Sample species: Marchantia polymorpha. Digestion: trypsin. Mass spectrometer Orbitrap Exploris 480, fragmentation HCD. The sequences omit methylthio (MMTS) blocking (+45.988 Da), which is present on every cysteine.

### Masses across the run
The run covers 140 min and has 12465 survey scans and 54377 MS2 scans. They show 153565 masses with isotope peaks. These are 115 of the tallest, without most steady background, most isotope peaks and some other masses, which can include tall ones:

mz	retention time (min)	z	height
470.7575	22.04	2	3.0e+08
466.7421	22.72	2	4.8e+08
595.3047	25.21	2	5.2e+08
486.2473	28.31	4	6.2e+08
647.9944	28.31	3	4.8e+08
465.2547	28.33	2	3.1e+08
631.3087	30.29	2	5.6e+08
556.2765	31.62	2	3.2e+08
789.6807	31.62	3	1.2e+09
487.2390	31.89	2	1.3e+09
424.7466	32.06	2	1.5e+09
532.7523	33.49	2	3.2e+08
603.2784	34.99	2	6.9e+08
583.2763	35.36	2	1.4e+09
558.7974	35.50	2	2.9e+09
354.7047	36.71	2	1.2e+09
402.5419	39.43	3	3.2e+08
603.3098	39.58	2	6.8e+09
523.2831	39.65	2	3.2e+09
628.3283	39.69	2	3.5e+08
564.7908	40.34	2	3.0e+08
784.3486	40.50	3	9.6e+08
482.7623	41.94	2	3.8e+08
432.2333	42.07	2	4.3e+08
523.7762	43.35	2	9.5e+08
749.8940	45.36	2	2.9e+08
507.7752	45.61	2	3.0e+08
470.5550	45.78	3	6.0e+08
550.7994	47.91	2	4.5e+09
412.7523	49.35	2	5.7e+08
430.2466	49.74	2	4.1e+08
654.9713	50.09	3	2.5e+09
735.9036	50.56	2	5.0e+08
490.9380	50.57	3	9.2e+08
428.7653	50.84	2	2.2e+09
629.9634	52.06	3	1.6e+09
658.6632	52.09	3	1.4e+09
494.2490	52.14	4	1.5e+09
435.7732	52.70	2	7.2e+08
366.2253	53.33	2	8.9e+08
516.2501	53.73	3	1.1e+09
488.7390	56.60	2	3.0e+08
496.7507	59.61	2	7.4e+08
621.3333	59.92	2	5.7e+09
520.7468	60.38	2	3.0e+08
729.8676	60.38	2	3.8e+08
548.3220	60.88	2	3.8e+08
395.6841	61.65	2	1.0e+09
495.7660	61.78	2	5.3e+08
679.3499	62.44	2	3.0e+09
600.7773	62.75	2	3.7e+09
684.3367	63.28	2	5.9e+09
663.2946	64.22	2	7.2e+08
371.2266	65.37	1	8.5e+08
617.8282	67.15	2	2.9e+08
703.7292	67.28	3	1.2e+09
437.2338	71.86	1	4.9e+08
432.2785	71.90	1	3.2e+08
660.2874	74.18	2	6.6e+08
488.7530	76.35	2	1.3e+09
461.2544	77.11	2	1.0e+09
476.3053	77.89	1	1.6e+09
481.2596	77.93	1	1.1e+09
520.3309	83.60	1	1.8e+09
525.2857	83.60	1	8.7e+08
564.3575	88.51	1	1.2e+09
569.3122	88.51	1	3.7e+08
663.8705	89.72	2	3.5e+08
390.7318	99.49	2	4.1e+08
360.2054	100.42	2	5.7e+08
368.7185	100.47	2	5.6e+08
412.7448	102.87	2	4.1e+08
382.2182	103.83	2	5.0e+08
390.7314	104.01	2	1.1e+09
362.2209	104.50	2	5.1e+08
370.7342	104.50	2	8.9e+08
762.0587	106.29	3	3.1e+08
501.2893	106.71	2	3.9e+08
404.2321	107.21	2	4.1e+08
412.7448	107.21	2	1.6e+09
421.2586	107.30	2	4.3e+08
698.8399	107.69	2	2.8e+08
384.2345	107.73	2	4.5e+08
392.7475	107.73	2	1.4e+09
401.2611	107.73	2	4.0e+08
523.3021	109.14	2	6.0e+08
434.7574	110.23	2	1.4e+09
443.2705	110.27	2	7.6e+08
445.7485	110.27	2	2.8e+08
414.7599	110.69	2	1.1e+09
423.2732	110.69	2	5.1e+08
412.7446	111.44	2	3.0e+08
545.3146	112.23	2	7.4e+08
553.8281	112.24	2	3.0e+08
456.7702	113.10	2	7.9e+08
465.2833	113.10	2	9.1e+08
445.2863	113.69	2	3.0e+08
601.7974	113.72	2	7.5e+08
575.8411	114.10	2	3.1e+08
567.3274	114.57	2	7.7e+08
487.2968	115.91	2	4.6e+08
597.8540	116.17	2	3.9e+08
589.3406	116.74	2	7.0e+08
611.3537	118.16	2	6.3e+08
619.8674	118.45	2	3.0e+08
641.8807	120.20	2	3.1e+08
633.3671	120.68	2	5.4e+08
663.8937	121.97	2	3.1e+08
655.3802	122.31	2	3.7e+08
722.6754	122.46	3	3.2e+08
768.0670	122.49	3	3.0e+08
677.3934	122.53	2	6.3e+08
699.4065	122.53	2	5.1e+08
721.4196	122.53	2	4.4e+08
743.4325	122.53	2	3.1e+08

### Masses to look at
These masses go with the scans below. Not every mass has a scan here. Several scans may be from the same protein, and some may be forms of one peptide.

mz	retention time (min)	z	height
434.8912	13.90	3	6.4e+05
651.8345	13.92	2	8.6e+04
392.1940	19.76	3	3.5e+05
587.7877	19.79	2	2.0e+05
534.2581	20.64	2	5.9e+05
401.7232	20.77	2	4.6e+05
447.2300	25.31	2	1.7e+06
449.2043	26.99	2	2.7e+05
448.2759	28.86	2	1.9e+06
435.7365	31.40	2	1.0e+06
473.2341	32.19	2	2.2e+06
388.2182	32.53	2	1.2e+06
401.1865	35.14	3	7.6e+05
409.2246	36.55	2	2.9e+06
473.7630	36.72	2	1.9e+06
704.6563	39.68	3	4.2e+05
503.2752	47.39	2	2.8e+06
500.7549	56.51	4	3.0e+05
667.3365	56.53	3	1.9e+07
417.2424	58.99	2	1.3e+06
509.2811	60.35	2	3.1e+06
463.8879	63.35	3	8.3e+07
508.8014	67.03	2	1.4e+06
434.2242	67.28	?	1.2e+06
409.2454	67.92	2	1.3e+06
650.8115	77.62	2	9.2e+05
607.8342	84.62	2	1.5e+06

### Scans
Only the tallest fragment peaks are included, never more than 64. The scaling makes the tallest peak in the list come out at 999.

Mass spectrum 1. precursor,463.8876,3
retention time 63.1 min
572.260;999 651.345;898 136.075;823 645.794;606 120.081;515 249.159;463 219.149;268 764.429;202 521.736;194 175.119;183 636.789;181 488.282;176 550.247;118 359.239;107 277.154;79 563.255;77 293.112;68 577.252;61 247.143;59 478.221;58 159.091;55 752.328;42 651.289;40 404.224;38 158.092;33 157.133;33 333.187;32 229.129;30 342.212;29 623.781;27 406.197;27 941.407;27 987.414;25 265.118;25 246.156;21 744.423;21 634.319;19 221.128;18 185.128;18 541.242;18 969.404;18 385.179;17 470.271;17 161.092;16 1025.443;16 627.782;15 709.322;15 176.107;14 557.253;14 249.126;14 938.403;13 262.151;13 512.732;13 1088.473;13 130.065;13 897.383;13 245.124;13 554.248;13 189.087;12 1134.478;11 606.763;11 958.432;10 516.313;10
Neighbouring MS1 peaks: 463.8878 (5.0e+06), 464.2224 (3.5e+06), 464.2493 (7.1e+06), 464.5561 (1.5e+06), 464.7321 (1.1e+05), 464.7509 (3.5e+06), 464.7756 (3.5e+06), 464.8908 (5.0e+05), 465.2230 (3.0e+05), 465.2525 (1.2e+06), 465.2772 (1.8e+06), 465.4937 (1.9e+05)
Explained peaks: no assignments
Peptide matches: unassigned

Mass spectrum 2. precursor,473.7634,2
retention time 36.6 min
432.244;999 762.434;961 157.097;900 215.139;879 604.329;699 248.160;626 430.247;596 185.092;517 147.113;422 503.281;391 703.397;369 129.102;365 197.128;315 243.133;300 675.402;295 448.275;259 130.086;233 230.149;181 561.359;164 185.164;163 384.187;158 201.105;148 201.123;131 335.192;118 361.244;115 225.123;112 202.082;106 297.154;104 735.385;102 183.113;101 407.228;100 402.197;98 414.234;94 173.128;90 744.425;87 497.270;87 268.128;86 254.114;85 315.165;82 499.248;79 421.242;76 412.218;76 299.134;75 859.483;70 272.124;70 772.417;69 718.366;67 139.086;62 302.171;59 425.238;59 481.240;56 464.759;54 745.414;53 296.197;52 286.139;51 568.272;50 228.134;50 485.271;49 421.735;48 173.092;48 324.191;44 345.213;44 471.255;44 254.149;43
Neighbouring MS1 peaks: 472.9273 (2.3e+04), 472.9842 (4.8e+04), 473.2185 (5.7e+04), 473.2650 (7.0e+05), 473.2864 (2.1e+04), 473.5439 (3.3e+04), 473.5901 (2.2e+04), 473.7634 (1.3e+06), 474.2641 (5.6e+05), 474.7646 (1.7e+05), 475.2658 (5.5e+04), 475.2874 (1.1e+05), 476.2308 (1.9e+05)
Explained peaks:
147.11: y1 +K
248.16: y2 +T
361.24: y3 +I
448.28: y4 +S
561.36: y5 +L
675.40: y6 +N
762.43: y7 +S
859.48: y8 +P
430.25: y8^2
185.09: b2 +SP
272.12: b3 +S
499.25: b5 +NL
129.10: y1-H2O
130.09: y1-NH3
230.15: y2-H2O
744.43: y7-H2O
745.41: y7-NH3
421.24: y8-H2O^2
421.74: y8-NH3^2
254.11: b3-H2O
481.24: b5-H2O
568.27: b6-H2O
157.10: a2
471.26: a5
464.76: parent-H2O^2
173.13: internal LS-CO
183.11: internal LS-H2O
197.13: internal IT-H2O
201.12: internal LS
202.08: internal SN
215.14: internal IT
228.13: internal NL
297.15: internal SNL-H2O
299.13: internal PSN
302.17: internal SIT
315.17: internal SNL
402.20: internal SNLS
412.22: internal PSNL
Peptide matches:
  SPSNLSITK	99%

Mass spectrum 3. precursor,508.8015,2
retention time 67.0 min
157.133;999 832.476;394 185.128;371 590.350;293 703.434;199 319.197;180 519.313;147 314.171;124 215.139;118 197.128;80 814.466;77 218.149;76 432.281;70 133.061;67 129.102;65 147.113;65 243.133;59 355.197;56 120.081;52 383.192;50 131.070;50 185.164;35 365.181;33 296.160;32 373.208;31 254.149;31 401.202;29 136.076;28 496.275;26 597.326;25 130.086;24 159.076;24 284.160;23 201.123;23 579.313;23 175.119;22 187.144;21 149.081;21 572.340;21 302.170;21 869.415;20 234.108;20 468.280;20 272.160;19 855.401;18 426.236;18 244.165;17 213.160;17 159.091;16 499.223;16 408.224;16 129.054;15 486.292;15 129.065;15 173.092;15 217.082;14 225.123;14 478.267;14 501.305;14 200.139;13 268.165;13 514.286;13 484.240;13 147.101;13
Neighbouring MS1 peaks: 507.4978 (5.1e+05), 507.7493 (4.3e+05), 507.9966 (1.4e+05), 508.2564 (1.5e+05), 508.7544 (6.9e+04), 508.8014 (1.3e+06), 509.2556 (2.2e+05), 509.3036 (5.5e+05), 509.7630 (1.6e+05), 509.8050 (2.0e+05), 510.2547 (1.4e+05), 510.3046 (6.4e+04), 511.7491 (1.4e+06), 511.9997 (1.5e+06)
Explained peaks:
147.11: y1 +K
218.15: y2 +A
319.20: y3 +T
432.28: y4 +L
519.31: y5 +S
590.35: y6 +A
703.43: y7 +I
832.48: y8 +E
185.13: b2 +AI
314.17: b3 +E
129.10: y1-H2O
130.09: y1-NH3
200.14: y2-H2O
201.12: y2-NH3
302.17: y3-NH3
501.31: y5-H2O
572.34: y6-H2O
814.47: y8-H2O
408.22: y8-NH3^2
296.16: b3-H2O
157.13: a2
159.08: internal AS
173.09: internal TA
187.14: internal LT-CO
197.13: internal LT-H2O
215.14: internal LT
225.12: internal IE-H2O
243.13: internal IE
254.15: internal IAS-H2O
272.16: internal IAS
373.21: internal ASLT
401.20: internal EIAS
Peptide matches:
  AIEIASLTAK	99%

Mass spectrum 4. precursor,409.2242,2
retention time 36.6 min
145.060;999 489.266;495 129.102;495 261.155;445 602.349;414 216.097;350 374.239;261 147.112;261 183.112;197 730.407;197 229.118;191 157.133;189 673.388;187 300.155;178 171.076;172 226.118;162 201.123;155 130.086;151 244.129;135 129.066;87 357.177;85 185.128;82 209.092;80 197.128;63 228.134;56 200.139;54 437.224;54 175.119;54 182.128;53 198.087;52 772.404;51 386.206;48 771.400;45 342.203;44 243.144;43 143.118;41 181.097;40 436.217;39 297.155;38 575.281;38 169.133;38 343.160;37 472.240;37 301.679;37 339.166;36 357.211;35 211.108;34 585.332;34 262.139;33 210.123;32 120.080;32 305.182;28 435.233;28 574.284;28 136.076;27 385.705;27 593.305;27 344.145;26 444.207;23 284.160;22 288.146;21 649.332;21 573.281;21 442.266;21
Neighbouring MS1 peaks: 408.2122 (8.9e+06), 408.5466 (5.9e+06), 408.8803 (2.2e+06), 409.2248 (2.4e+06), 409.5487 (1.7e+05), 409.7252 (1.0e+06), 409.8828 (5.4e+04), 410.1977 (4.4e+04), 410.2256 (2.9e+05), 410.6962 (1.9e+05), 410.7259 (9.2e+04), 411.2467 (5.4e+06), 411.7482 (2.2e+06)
Explained peaks:
147.11: y1 +K
261.16: y2 +N
374.24: y3 +L
489.27: y4 +D
602.35: y5 +L
301.68: y5^2
673.39: y6 +A
730.41: y7 +G
145.06: b2 +SG
216.10: b3 +A
444.21: b5 +LD
129.10: y1-H2O
130.09: y1-NH3
243.14: y2-H2O
244.13: y2-NH3
357.21: y3-NH3
472.24: y4-NH3
198.09: b3-H2O
129.07: internal GA
157.13: internal AL-CO
185.13: internal AL
200.14: internal LN-CO
201.12: internal LD-CO
228.13: internal LN
229.12: internal LD
300.16: internal ALD
342.20: internal LDL
343.16: internal DLN
357.18: internal GALD
Peptide matches:
  SGALDLNK	99%

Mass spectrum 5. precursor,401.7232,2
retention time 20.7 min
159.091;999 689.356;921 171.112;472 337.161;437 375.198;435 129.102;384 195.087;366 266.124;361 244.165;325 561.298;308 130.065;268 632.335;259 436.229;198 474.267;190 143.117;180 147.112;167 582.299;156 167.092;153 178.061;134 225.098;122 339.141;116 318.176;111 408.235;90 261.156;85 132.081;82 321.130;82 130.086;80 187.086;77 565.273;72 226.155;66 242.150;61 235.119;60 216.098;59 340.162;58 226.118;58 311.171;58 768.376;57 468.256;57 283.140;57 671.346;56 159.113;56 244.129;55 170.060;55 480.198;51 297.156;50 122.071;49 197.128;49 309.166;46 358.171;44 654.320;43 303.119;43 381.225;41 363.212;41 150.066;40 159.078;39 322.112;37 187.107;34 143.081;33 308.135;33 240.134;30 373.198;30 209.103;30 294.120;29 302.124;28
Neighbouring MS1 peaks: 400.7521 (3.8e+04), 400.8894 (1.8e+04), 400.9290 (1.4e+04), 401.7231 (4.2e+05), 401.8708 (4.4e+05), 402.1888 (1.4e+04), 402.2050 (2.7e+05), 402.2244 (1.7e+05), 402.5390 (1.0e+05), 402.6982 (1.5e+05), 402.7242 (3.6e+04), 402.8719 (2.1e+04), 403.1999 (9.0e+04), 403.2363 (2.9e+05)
Explained peaks:
147.11: y1 +K
261.16: y2 +N
318.18: y3 +G
375.20: y4 +G
474.27: y5 +V
561.30: y6 +S
632.34: y7 +A
689.36: y8 +G
171.11: b2 +LG
242.15: b3 +A
129.10: y1-H2O
130.09: y1-NH3
244.13: y2-NH3
358.17: y4-NH3
671.35: y8-H2O
311.17: b4-H2O
143.12: a2
216.10: internal GAS
Peptide matches:
  LGASVGGNK	99%
Probable co-eluting peptide: GHAAVWNSHPK, 3+, precursor 401.87. Ions: b2 195.09, y2 244.17, b3 266.12, b4 337.16, y3 381.23, b5 436.23, y4 468.26, y5 582.30, y6 768.38

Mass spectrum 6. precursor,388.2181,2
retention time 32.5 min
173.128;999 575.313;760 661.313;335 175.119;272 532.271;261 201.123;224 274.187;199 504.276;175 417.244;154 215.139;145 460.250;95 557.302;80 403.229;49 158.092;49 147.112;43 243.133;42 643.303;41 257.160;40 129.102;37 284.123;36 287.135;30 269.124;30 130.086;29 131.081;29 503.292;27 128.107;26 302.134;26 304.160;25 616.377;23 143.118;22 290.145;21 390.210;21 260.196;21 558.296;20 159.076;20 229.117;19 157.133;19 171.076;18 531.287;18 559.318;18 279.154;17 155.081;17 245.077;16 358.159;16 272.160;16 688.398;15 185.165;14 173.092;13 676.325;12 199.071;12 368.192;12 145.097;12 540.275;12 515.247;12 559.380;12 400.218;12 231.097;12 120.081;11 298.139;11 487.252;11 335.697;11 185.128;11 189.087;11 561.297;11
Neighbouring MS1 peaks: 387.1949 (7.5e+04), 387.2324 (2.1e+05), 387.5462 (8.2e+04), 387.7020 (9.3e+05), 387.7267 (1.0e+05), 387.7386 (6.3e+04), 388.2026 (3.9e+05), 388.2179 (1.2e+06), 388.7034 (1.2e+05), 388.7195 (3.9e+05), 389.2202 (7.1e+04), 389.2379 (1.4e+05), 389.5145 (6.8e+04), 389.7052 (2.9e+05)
Explained peaks:
175.12: y1 +R
274.19: y2 +V
403.23: y3 +E
504.28: y4 +T
575.31: y5 +A
688.40: y6 +L
201.12: b2 +SL
272.16: b3 +A
158.09: y1-NH3
257.16: y2-NH3
487.25: y4-NH3
557.30: y5-H2O
279.15: y5-H2O^2
335.70: y6-H2O^2
173.13: a2
145.10: internal AT-CO
155.08: internal AT-H2O
157.13: internal LA-CO
173.09: internal AT
185.13: internal LA
229.12: internal EV
231.10: internal TE
284.12: internal ATE-H2O
302.13: internal ATE
Peptide matches:
  SLATEVR	99%

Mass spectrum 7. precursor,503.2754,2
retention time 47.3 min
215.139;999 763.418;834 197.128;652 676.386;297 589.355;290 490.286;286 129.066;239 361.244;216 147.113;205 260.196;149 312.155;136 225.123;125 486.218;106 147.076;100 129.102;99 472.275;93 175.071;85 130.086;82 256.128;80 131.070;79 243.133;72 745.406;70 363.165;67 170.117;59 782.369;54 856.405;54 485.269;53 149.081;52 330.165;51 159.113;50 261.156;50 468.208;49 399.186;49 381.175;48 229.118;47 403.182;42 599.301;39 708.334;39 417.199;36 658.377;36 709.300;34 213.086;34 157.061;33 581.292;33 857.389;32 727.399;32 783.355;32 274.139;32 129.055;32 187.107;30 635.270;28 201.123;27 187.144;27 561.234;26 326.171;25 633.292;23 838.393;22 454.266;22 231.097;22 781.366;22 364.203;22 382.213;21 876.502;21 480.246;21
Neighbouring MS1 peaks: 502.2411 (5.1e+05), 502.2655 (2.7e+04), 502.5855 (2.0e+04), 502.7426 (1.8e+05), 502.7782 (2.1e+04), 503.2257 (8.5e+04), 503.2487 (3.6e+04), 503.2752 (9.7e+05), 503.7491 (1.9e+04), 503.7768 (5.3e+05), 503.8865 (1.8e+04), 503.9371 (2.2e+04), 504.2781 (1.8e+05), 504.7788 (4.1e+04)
Explained peaks:
147.11: y1 +K
260.20: y2 +L
361.24: y3 +T
490.29: y4 +E
589.36: y5 +V
676.39: y6 +S
763.42: y7 +S
382.21: y7^2
876.50: y8 +I
243.13: b2 +EI
330.17: b3 +S
417.20: b4 +S
129.10: y1-H2O
130.09: y1-NH3
472.28: y4-H2O
658.38: y6-H2O
745.41: y7-H2O
225.12: b2-H2O
312.16: b3-H2O
399.19: b4-H2O
215.14: a2
147.08: internal SS-CO
157.06: internal SS-H2O
159.11: internal SV-CO
175.07: internal SS
187.11: internal SV
201.12: internal IS
213.09: internal ET-H2O
229.12: internal VE
231.10: internal ET
256.13: internal SSV-H2O
274.14: internal SSV
403.18: internal SSVE
Peptide matches:
  EISSVETLK	99%

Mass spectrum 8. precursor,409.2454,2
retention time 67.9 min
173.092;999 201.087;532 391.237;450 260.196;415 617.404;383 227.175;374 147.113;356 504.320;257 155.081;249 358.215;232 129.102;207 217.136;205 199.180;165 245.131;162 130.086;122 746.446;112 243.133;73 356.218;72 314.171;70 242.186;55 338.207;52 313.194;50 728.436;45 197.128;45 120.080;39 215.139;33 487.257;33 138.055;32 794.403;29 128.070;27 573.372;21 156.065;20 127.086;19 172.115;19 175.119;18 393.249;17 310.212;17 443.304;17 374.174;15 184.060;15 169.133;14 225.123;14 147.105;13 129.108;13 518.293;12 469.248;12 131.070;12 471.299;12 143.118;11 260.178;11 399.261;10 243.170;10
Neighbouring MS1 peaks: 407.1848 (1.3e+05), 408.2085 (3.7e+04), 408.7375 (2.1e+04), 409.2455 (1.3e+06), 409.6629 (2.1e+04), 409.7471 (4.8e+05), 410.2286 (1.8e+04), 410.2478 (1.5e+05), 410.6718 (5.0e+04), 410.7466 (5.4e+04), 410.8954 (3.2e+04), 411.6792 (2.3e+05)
Explained peaks:
147.11: y1 +K
260.20: y2 +L
391.24: y3 +M
504.32: y4 +I
617.40: y5 +L
746.45: y6 +E
201.09: b2 +AE
314.17: b3 +L
129.10: y1-H2O
130.09: y1-NH3
242.19: y2-H2O
243.17: y2-NH3
728.44: y6-H2O
173.09: a2
199.18: internal LI-CO
215.14: internal EL-CO
217.14: internal IM-CO
225.12: internal EL-H2O
227.18: internal LI
243.13: internal EL
245.13: internal IM
338.21: internal ELI-H2O
356.22: internal ELI
358.22: internal LIM
471.30: internal LIML
487.26: internal ELIM
Peptide matches:
  AELIMLK	98%

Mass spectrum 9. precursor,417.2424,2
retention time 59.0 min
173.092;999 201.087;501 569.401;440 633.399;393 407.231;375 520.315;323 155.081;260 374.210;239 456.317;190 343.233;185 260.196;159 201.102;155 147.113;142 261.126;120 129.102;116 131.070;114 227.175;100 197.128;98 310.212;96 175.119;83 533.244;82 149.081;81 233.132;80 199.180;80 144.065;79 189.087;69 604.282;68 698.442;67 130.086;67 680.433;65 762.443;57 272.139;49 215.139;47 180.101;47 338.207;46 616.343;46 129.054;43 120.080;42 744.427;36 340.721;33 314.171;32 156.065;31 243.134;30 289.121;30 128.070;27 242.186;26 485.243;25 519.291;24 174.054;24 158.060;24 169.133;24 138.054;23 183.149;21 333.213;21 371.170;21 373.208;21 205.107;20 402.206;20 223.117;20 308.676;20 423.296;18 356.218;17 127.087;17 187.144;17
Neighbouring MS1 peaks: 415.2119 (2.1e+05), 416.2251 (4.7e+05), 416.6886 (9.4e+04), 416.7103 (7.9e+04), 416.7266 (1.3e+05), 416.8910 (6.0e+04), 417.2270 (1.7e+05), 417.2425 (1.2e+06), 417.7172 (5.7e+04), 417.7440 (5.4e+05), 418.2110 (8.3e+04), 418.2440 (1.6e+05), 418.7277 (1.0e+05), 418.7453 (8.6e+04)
Relative to scan 8, the neutral mass is about 15.99 Da heavier. Shared peaks include that scan's b2, b3, y1 and y2. Shifted by that mass: scan 8's y3 to 407.23, y4 to 520.32, y5 to 633.40, y6 to 762.44.
Explained peaks:
147.11: y1 +K
260.20: y2 +L
407.23: y3 +M(ox)
520.32: y4 +I
633.40: y5 +L
762.44: y6 +E
201.09: b2 +AE
314.17: b3 +L
129.10: y1-H2O
130.09: y1-NH3
242.19: y2-H2O
343.23: y3-CH4SO
456.32: y4-CH4SO
569.40: y5-CH4SO
698.44: y6-CH4SO
744.43: y6-H2O
373.21: y6-NH3^2
173.09: a2
199.18: internal LI-CO
215.14: internal EL-CO
227.18: internal LI
233.13: internal IM(ox)-CO
243.13: internal EL
261.13: internal IM(ox)
338.21: internal ELI-H2O
356.22: internal ELI
374.21: internal LIM(ox)
Peptide matches:
  AELIM(ox)LK	98%

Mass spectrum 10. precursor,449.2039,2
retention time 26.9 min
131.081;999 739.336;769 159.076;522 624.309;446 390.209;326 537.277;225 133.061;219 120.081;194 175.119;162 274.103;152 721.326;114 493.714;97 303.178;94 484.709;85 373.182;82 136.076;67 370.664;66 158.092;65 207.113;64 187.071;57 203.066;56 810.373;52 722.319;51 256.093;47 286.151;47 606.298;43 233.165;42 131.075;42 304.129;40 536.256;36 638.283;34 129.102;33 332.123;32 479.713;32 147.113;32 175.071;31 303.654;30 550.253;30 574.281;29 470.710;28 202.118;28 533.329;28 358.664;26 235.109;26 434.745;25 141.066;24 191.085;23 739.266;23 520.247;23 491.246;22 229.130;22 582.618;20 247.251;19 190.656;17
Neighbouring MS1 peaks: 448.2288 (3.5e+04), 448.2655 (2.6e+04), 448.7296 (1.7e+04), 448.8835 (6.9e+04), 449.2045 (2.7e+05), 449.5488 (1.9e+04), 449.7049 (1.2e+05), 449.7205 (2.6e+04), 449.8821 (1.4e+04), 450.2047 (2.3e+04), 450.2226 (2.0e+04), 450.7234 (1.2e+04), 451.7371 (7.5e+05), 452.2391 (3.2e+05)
Explained peaks:
175.12: y1 +R
303.18: y3 +GA
390.21: y4 +S
537.28: y5 +F
624.31: y6 +S
739.34: y7 +D
810.37: y8 +A
159.08: b2 +SA
274.10: b3 +D
158.09: y1-NH3
229.13: y2-NH3
286.15: y3-NH3
373.18: y4-NH3
520.25: y5-NH3
606.30: y6-H2O
303.65: y6-H2O^2
721.33: y7-H2O
141.07: b2-H2O
256.09: b3-H2O
131.08: a2
175.07: internal DS-CO
187.07: internal AD
203.07: internal DS
207.11: internal SF-CO
235.11: internal SF
120.08: imm F
Peptide matches:
  SADSFSGAR	99%

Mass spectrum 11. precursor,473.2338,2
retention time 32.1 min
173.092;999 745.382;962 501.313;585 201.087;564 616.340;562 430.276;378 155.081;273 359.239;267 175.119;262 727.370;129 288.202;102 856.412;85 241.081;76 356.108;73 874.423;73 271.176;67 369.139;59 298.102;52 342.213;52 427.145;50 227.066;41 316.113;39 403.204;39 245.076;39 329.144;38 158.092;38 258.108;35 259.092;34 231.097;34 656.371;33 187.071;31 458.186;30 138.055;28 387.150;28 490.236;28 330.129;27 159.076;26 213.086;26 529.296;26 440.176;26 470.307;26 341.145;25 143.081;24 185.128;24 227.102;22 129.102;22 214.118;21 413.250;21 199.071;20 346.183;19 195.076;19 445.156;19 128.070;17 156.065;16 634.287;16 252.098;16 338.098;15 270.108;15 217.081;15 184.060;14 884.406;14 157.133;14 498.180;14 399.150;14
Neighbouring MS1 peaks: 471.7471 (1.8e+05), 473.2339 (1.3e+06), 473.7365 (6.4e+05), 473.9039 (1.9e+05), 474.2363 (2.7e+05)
Explained peaks:
175.12: y1 +R
288.20: y2 +L
359.24: y3 +A
430.28: y4 +A
501.31: y5 +A
616.34: y6 +D
745.38: y7 +E
874.42: y8 +E
201.09: b2 +AE
330.13: b3 +E
445.16: b4 +D
158.09: y1-NH3
271.18: y2-NH3
342.21: y3-NH3
413.25: y4-NH3
727.37: y7-H2O
856.41: y8-H2O
427.15: b4-H2O
498.18: b5-H2O
173.09: a2
143.08: internal AA
157.13: internal AL-CO
159.08: internal DA-CO
185.13: internal AL
187.07: internal DA
214.12: internal AAA
217.08: internal ED-CO
227.07: internal ED-H2O
231.10: internal EE-CO
241.08: internal EE-H2O
245.08: internal ED
258.11: internal DAA
259.09: internal EE
298.10: internal EDA-H2O
316.11: internal EDA
329.14: internal DAAA
387.15: internal EDAA
Peptide matches:
  AEEDAAALR	99%

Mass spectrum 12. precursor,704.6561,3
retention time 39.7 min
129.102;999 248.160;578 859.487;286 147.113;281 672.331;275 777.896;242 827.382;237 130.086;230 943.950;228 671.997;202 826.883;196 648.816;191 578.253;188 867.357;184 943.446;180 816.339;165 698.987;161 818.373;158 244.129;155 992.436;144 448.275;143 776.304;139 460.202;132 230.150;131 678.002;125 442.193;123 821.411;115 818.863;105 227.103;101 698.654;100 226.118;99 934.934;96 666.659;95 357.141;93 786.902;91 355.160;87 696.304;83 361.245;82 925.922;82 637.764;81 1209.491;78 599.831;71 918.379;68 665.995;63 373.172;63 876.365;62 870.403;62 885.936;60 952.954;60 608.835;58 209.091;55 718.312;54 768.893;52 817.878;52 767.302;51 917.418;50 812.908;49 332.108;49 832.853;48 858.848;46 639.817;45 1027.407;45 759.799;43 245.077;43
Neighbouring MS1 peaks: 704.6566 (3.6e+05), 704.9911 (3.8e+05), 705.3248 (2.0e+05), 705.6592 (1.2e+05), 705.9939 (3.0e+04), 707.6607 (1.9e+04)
Compared with scan 2, the neutral mass is about 1165.43 Da heavier. The peaks in common include scan 2's y1, y2, y3, y4 and y8.
Explained peaks:
147.11: y1 +K
248.16: y2 +T
361.25: y3 +I
448.28: y4 +S
859.49: y8
648.82: y12^2
826.88: y16^2
870.40: y17^2 +S
934.93: y18^2 +E
992.44: y19^2 +D
244.13: b2 +KD
373.17: b3 +E
460.20: b4 +S
816.34: b8
776.30: b15^2
832.85: b16^2 +L
876.37: b17^2 +S
129.10: y1-H2O
130.09: y1-NH3
230.15: y2-H2O
599.83: y12-H3PO4^2
639.82: y12-H2O^2
777.90: y16-H3PO4^2
817.88: y16-H2O^2
818.37: y16-NH3^2
821.41: y17-H3PO4^2
885.94: y18-H3PO4^2
925.92: y18-H2O^2
943.45: y19-H3PO4^2
226.12: b2-H2O
227.10: b2-NH3
355.16: b3-H2O
442.19: b4-H2O
578.25: b12-H3PO4^2
767.30: b15-H2O^2
827.38: b17-H3PO4^2
867.36: b17-H2O^2
672.00: parent-H3PO4^3
698.65: parent-H2O^3
698.99: parent-NH3^3
245.08: internal DE
332.11: internal DES
357.14: internal PGSD
672.33: parent-H3PO4^3 isotope
943.95: y19-H3PO4^2 isotope
Peptide matches:
  KDESPGSDGGRS(ph)PSNLSITK	95%

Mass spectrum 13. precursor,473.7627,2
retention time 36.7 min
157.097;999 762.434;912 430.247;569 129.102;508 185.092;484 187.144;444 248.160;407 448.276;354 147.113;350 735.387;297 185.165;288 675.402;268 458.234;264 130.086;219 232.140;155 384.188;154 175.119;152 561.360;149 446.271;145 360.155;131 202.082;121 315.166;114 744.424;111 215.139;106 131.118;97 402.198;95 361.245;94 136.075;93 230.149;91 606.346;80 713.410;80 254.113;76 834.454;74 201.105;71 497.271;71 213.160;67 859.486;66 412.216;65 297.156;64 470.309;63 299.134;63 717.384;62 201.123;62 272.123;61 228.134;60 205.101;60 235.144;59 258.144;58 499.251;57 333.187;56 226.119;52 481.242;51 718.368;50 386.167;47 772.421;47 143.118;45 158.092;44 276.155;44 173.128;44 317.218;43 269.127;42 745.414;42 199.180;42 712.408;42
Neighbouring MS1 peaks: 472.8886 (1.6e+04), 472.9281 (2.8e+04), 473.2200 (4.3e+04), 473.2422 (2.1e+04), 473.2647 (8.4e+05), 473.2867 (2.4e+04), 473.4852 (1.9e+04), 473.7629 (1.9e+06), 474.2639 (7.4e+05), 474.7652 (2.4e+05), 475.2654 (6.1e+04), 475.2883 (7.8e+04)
Same precursor as scan 2 and at about the same time. Recurring here: scan 2's y2, y3, y4, y5, y6, y7, y8 and y8^2.
Explained peaks:
147.11: y1 +K
248.16: y2 +T
361.25: y3 +I
448.28: y4 +S
561.36: y5 +L
675.40: y6 +N
762.43: y7 +S
859.49: y8 +P
430.25: y8^2
185.09: b2 +SP
272.12: b3 +S
386.17: b4 +N
499.25: b5 +L
129.10: y1-H2O
130.09: y1-NH3
230.15: y2-H2O
744.42: y7-H2O
745.41: y7-NH3
254.11: b3-H2O
481.24: b5-H2O
157.10: a2
173.13: internal LS-CO
187.14: internal IT-CO
201.12: internal LS
202.08: internal SN
215.14: internal IT
228.13: internal NL
297.16: internal SNL-H2O
299.13: internal PSN
315.17: internal SNL
402.20: internal SNLS
412.22: internal PSNL
Peptide matches:
  SPSNLSITK	99%

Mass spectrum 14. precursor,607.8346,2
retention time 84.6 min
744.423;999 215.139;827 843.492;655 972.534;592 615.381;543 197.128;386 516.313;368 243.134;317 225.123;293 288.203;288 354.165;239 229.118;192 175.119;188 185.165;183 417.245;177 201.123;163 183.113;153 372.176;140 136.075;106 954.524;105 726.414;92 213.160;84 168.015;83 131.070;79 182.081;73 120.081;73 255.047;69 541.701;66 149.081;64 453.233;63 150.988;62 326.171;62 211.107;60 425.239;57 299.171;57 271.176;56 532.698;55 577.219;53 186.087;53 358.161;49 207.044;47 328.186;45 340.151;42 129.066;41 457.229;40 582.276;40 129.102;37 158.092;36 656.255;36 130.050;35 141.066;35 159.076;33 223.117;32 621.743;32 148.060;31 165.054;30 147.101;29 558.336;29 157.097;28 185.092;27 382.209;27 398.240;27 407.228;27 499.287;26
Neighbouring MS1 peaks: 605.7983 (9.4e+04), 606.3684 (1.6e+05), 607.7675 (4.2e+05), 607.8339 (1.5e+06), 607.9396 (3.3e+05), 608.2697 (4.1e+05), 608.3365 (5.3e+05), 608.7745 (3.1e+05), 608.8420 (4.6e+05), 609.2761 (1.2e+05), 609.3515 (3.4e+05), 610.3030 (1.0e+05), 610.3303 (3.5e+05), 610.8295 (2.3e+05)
Explained peaks:
175.12: y1 +R
288.20: y2 +L
417.25: y3 +E
516.31: y4 +V
615.38: y5 +V
744.42: y6 +E
843.49: y7 +V
972.53: y8 +E
243.13: b2 +EL
372.18: b3 +E
158.09: y1-NH3
271.18: y2-NH3
499.29: y4-NH3
726.41: y6-H2O
954.52: y8-H2O
225.12: b2-H2O
354.17: b3-H2O
453.23: b4-H2O
582.28: b5-H2O
215.14: a2
201.12: internal EV-CO
211.11: internal EV-H2O
229.12: internal EV
328.19: internal VEV
340.15: internal EVE-H2O
358.16: internal EVE
457.23: internal EVEV
Peptide matches:
  ELEVEVVELR	99%

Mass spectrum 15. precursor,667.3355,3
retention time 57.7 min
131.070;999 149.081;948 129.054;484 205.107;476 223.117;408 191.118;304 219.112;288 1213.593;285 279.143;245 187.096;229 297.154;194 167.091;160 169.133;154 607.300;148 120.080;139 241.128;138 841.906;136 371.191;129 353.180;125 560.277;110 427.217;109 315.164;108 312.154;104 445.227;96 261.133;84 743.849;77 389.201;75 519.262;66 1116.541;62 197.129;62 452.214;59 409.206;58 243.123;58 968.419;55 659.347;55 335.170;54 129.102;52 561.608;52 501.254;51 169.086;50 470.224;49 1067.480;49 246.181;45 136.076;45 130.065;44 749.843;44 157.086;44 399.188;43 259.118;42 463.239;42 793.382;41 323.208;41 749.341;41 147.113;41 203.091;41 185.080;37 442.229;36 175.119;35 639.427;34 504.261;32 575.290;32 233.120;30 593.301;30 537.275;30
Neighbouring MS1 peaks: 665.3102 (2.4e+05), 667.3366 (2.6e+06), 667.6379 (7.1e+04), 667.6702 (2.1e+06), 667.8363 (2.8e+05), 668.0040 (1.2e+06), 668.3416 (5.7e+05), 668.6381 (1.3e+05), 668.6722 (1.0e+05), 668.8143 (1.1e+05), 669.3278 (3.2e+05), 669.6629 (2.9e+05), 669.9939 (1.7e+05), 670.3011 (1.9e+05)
Explained peaks:
147.11: y1 +K
246.18: y2 +V
504.26: y4 +EE
1116.54: y9
1213.59: y10 +P
607.30: y10^2
743.85: y13^2 +DSA
793.38: y14^2 +V
841.91: y15^2 +P
561.61: y15^3
219.11: b2 +AF
129.10: y1-H2O
191.12: a2
120.08: imm F
Peptide matches:
  AFVPVDSAPPKEEEEEVK	90%

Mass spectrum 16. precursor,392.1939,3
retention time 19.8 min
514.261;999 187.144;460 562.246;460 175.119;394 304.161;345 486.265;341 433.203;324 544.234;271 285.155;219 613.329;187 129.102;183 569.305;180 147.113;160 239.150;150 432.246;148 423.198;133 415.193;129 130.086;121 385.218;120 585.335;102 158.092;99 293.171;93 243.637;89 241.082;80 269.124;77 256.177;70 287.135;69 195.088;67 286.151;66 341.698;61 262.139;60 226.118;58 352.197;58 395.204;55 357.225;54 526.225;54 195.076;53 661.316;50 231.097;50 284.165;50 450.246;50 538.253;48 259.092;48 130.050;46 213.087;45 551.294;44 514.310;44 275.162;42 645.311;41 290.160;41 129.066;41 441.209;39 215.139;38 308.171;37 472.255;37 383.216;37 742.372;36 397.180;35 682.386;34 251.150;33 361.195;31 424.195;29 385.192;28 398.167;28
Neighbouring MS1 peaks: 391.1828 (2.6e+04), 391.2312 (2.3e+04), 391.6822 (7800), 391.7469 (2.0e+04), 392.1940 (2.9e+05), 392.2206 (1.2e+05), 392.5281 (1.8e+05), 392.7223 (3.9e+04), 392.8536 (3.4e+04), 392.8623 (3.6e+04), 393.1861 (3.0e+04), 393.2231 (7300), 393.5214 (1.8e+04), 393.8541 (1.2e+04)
Explained peaks:
175.12: y1 +R
304.16: y2 +E
433.20: y3 +E
562.25: y4 +E
661.32: y5 +V
538.25: y8^2 +REE
256.18: b2 +VR
385.22: b3 +E
514.26: b4 +E
613.33: b5 +V
742.37: b6 +E
158.09: y1-NH3
286.15: y2-H2O
287.14: y2-NH3
415.19: y3-H2O
544.23: y4-H2O
239.15: b2-NH3
357.23: a3
486.27: a4
585.34: a5
231.10: internal EE-CO
241.08: internal EE-H2O
259.09: internal EE
Peptide matches:
  VREEVEEER	99%

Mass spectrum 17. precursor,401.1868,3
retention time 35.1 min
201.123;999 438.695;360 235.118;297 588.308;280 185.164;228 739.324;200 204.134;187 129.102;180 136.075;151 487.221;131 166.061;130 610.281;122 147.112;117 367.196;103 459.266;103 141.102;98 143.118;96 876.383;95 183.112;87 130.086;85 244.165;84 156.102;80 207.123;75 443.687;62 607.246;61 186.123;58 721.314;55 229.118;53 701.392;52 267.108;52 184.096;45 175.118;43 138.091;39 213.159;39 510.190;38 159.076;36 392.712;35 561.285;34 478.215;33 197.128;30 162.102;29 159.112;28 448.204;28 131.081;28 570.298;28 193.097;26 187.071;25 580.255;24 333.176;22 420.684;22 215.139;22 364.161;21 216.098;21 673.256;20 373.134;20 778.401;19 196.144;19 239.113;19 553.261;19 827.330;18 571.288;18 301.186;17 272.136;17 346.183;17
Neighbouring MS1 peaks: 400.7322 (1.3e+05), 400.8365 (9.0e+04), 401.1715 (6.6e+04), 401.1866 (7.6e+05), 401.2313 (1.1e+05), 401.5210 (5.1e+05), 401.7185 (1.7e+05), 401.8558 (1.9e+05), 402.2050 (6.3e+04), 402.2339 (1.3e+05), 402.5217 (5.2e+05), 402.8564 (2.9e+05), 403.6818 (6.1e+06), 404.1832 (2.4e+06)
Explained peaks:
147.11: y1 +K
204.13: y2 +G
367.20: y3 +Y
553.26: y5 +GE
610.28: y6 +G
739.32: y7 +E
876.38: y8 +H
438.70: y8^2
487.22: y9^2 +P
229.12: b2 +DL
129.10: y1-H2O
130.09: y1-NH3
186.12: y2-H2O
721.31: y7-H2O
478.22: y9-H2O^2
201.12: a2
159.08: internal EG-CO
187.07: internal EG
207.12: internal PH-CO
235.12: internal PH
239.11: internal HE-CO
267.11: internal HE
364.16: internal PHE
373.13: internal EGGE
607.25: internal PHEGGE
136.08: imm Y
Peptide matches:
  DLPHEGGEYGK	99%

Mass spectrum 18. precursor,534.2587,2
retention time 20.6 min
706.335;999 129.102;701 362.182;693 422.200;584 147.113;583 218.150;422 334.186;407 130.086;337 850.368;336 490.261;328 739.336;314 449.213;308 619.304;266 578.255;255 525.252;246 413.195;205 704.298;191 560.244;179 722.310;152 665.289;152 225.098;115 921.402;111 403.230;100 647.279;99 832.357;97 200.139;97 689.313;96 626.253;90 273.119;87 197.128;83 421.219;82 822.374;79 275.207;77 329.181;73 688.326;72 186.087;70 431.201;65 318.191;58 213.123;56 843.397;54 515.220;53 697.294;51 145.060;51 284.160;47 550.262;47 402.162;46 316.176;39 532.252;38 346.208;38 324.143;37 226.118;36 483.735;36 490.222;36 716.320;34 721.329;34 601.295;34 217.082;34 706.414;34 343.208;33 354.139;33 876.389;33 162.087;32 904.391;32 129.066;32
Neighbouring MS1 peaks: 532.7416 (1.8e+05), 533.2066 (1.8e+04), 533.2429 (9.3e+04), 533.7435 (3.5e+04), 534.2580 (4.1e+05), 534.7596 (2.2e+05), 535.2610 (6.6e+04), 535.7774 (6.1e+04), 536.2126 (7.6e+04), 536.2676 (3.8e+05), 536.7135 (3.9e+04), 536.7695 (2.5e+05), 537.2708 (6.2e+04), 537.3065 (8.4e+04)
Explained peaks:
147.11: y1 +K
218.15: y2 +A
346.21: y3 +Q
403.23: y4 +G
490.26: y5 +S
619.30: y6 +E
706.34: y7 +S
843.40: y8 +H
422.20: y8^2
362.18: b3 +(pyro)-QLH
449.21: b4 +S
578.26: b5 +E
665.29: b6 +S
722.31: b7 +G
850.37: b8 +Q
921.40: b9 +A
129.10: y1-H2O
130.09: y1-NH3
200.14: y2-H2O
329.18: y3-NH3
601.30: y6-H2O
688.33: y7-H2O
689.31: y7-NH3
413.20: y8-H2O^2
431.20: b4-H2O
560.24: b5-H2O
647.28: b6-H2O
324.14: b6-H2O^2
704.30: b7-H2O
832.36: b8-H2O
197.13: a2
334.19: a3
421.22: a4
550.26: a5
822.37: a8
525.25: parent-H2O^2
145.06: internal SG
186.09: internal GQ
217.08: internal SE
225.10: internal HS
273.12: internal SGQ
354.14: internal HSE
402.16: internal ESGQ
Peptide matches:
  (pyro)-QLHSESGQAK	99%

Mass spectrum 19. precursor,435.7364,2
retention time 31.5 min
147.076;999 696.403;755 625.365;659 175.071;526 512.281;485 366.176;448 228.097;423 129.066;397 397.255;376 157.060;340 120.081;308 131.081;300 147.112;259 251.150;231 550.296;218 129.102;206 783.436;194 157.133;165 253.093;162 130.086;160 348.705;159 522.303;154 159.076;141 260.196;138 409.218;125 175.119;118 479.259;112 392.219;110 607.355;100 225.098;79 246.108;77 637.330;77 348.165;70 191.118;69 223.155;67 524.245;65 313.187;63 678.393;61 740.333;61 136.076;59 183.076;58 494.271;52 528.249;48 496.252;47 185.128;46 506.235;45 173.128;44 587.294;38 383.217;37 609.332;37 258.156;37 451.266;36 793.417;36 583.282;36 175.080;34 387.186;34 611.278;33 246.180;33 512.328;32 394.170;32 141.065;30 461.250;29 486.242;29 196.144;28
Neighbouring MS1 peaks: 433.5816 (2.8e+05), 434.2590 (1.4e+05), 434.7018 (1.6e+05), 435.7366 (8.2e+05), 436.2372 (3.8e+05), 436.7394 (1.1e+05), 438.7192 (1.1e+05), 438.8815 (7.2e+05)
Explained peaks:
147.11: y1 +K
260.20: y2 +L
397.26: y3 +H
512.28: y4 +D
625.37: y5 +L
313.19: y5^2
696.40: y6 +A
348.71: y6^2
783.44: y7 +S
392.22: y7^2
175.07: b2 +SS
246.11: b3 +A
611.28: b6 +LDH
129.10: y1-H2O
130.09: y1-NH3
494.27: y4-H2O
607.36: y5-H2O
678.39: y6-H2O
383.22: y7-H2O^2
157.06: b2-H2O
228.10: b3-H2O
147.08: a2
583.28: a6
131.08: internal SA-CO
141.07: internal SA-H2O
157.13: internal AL-CO
159.08: internal SA
185.13: internal AL
223.16: internal HL-CO
225.10: internal DH-CO
251.15: internal HL
253.09: internal DH
366.18: internal LDH
387.19: internal SALD
479.26: internal LDHL
Peptide matches:
  SSALDHLK	99%

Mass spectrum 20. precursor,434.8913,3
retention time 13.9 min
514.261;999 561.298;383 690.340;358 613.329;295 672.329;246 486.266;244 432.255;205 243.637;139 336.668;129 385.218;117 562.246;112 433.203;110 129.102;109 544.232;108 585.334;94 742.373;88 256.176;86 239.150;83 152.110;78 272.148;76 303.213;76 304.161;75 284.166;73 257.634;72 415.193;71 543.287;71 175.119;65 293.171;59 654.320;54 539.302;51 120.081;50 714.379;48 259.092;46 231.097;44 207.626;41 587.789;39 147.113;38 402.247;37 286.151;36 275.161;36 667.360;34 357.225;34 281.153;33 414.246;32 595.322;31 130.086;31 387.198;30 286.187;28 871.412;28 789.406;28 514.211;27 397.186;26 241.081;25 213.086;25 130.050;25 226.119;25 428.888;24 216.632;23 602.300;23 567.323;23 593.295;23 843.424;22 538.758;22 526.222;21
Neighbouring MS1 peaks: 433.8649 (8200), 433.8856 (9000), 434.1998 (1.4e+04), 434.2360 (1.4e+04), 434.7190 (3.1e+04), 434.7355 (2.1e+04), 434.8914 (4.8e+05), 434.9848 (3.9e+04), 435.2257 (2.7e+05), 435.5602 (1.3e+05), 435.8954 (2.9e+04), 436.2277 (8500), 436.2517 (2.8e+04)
Compared with scan 16, the neutral mass is about 128.09 Da heavier. Shared peaks include scan 16's b2, b3, b4, b5 and b6. Shifted by that mass: scan 16's y1 to 303.21 (y2 here), y2 to 432.26 (y3 here), y3 to 561.30 (y4 here), y4 to 690.34 (y5 here), y5 to 789.41 (y6 here).
Explained peaks:
147.11: y1 +K
303.21: y2 +R
152.11: y2^2
432.26: y3 +E
216.63: y3^2
561.30: y4 +E
281.15: y4^2
690.34: y5 +E
789.41: y6 +V
602.30: y9^2 +REE
256.18: b2 +VR
385.22: b3 +E
514.26: b4 +E
257.63: b4^2
613.33: b5 +V
742.37: b6 +E
871.41: b7 +E
129.10: y1-H2O
130.09: y1-NH3
286.19: y2-NH3
414.25: y3-H2O
207.63: y3-H2O^2
543.29: y4-H2O
272.15: y4-H2O^2
672.33: y5-H2O
336.67: y5-H2O^2
593.30: y9-H2O^2
239.15: b2-NH3
120.08: b2-NH3^2
595.32: b5-H2O
357.23: a3
486.27: a4
585.33: a5
714.38: a6
843.42: a7
428.89: parent-H2O^3
231.10: internal EE-CO
241.08: internal EE-H2O
259.09: internal EE
286.15: internal RE
415.19: internal REE
544.23: internal EEER
Peptide matches:
  VREEVEEERK	99%

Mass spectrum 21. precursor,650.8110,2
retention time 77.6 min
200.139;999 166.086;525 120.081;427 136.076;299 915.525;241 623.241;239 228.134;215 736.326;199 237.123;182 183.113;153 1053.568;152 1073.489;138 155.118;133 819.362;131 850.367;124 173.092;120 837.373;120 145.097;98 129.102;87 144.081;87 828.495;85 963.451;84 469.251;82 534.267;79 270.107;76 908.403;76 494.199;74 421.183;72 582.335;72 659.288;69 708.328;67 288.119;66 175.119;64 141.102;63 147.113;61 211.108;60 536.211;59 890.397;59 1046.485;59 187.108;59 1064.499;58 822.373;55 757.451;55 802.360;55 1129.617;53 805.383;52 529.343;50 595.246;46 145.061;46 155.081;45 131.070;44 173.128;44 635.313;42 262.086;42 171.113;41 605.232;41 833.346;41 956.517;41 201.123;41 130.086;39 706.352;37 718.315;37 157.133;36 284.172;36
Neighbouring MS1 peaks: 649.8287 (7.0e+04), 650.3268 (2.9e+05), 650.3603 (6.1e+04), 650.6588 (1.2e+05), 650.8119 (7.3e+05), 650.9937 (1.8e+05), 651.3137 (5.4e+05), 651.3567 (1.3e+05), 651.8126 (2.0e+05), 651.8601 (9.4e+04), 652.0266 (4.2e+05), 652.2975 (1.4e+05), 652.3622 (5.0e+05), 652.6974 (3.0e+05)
Explained peaks:
166.09: y1 +F
237.12: y2 +A
1073.49: y10
228.13: b2 +NL
850.37: b8
963.45: b9 +I
1064.50: b10 +T
211.11: b2-NH3
833.35: b8-NH3
1046.49: b10-H2O
200.14: a2
822.37: a8
145.10: internal TA-CO
155.08: internal GP
173.09: internal TA
173.13: internal LS-CO
183.11: internal LS-H2O
201.12: internal LS
270.11: internal DGP
421.18: internal GPHE
120.08: imm F
Peptide matches:
  NLSDGPHEITAF	75%

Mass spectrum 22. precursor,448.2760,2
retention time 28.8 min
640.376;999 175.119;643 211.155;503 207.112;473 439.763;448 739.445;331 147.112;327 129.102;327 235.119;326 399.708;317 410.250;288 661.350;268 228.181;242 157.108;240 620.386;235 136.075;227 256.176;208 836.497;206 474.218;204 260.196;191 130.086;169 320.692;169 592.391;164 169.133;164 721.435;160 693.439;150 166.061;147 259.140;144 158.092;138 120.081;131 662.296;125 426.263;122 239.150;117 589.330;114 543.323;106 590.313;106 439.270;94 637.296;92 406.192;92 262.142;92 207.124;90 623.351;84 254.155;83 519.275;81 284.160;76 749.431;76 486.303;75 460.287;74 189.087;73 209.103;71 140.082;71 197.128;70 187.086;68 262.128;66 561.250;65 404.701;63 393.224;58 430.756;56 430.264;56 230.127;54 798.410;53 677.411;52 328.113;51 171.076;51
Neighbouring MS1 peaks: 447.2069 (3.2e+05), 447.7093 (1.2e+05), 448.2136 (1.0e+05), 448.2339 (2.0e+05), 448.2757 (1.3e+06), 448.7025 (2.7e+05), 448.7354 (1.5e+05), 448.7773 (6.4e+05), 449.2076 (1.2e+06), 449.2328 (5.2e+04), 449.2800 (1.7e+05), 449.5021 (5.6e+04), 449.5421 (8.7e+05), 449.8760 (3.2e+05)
Explained peaks:
175.12: y1 +R
486.30: y4 +PLT
543.32: y5 +G
640.38: y6 +P
320.69: y6^2
739.45: y7 +V
256.18: b2 +RV
410.25: b4 +PG
254.16: b5^2 +P
620.39: b6 +L
721.44: b7 +T
157.11: y1-H2O
158.09: y1-NH3
259.14: y2-NH3
623.35: y6-NH3
239.15: b2-NH3
393.22: b4-NH3
228.18: a2
592.39: a6
693.44: a7
439.27: parent-H2O^2
439.76: parent-NH3^2
169.13: internal VP-CO
197.13: internal VP
Peptide matches:
  RVPGPLTR	99%

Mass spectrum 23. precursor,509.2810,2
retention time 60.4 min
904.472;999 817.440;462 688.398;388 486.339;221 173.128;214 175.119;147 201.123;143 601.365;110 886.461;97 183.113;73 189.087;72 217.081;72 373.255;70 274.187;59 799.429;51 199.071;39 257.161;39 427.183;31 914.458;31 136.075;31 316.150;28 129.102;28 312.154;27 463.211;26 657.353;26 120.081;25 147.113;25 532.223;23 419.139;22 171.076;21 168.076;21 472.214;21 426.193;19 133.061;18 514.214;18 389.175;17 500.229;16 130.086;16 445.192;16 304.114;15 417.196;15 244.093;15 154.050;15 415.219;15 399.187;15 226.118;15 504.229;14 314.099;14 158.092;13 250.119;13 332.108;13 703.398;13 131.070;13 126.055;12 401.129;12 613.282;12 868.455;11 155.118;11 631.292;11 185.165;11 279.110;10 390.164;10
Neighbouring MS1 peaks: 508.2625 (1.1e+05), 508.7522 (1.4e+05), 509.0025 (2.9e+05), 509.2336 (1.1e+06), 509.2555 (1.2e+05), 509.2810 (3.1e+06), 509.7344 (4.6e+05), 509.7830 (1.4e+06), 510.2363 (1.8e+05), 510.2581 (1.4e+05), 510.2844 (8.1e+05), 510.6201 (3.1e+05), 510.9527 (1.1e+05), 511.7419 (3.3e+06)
Explained peaks:
175.12: y1 +R
274.19: y2 +V
373.26: y3 +V
486.34: y4 +L
601.37: y5 +D
688.40: y6 +S
817.44: y7 +E
904.47: y8 +S
201.12: b2 +IS
417.20: b4 +ES
532.22: b5 +D
158.09: y1-NH3
257.16: y2-NH3
799.43: y7-H2O
886.46: y8-H2O
183.11: b2-H2O
312.15: b3-H2O
399.19: b4-H2O
514.21: b5-H2O
173.13: a2
504.23: a5
189.09: internal SE-CO
199.07: internal SE-H2O
217.08: internal SE
304.11: internal SES
314.10: internal ESD-H2O
316.15: internal SDL
332.11: internal ESD
415.22: internal SDLV
419.14: internal SESD
445.19: internal ESDL
Peptide matches:
  ISESDLVVR	99%

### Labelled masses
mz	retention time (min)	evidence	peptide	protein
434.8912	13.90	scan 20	VREEVEEERK	Uncharacterized protein (A0A176WNV2)
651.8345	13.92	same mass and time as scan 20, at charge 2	VREEVEEERK	Uncharacterized protein (A0A176WNV2)
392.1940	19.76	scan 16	VREEVEEER	Uncharacterized protein (A0A176WNV2)
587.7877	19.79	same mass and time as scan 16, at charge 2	VREEVEEER	Uncharacterized protein (A0A176WNV2)
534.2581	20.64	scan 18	(pyro)-QLHSESGQAK	Protein CHUP1, chloroplastic (A0A176WMQ7)
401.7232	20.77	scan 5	LGASVGGNK	Protein CHUP1, chloroplastic (A0A176WMQ7)
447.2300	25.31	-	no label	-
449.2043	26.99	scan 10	SADSFSGAR	Protein CHUP1, chloroplastic (A0A176WMQ7)
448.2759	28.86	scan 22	RVPGPLTR	Protein CHUP1, chloroplastic (A0A176WMQ7)
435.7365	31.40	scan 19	SSALDHLK	Uncharacterized protein (A0A176WNV2)
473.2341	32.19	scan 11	AEEDAAALR	Protein CHUP1, chloroplastic (A0A176WMQ7)
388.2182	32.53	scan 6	SLATEVR	Protein CHUP1, chloroplastic (A0A176WMQ7)
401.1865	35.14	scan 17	DLPHEGGEYGK	Protein CHUP1, chloroplastic (A0A176WMQ7)
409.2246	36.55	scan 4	SGALDLNK	Protein CHUP1, chloroplastic (A0A176WMQ7)
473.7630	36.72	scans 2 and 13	SPSNLSITK	Protein CHUP1, chloroplastic (A0A176WMQ7)
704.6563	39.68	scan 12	KDESPGSDGGRS(ph)PSNLSITK	Protein CHUP1, chloroplastic (A0A176WMQ7)
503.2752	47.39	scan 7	EISSVETLK	Protein CHUP1, chloroplastic (A0A176WMQ7)
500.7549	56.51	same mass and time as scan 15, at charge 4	AFVPVDSAPPKEEEEEVK	Protein CHUP1, chloroplastic (A0A176WMQ7)
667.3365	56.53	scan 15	AFVPVDSAPPKEEEEEVK	Protein CHUP1, chloroplastic (A0A176WMQ7)
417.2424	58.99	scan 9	AELIM(ox)LK	Protein CHUP1, chloroplastic (A0A176WMQ7)
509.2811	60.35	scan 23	ISESDLVVR	Protein CHUP1, chloroplastic (A0A176WMQ7)
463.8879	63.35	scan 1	no label	-
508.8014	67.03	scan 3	AIEIASLTAK	Protein CHUP1, chloroplastic (A0A176WMQ7)
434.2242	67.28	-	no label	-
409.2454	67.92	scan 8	AELIMLK	Protein CHUP1, chloroplastic (A0A176WMQ7)
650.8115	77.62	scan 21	NLSDGPHEITAF (uncertain)	Protein CHUP1, chloroplastic (A0A176WMQ7), if the peptide is right
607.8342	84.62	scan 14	ELEVEVVELR	Protein CHUP1, chloroplastic (A0A176WMQ7)

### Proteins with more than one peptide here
- Scans 2, 3, 4, 5, 6, 7, 8, 9, 10, 11, 12, 13, 14, 15, 17, 18, 22 and 23: 16 peptides of Protein CHUP1, chloroplastic (AXG93_1593s1130, A0A176WMQ7). These scans cover residues 50-67, 108-118, 127-134, 233-242, 280-288, 304-320, 356-365, 395-412, 460-467, 520-528, 610-629, 774-782 and 846-852 of its 1056 residues. Scan 21 may belong here too.
- Scans 16, 19 and 20: 3 peptides of Uncharacterized protein (AXG93_2528s1140, A0A176WNV2). These scans cover residues 438-447 and 475-482 of its 900 residues.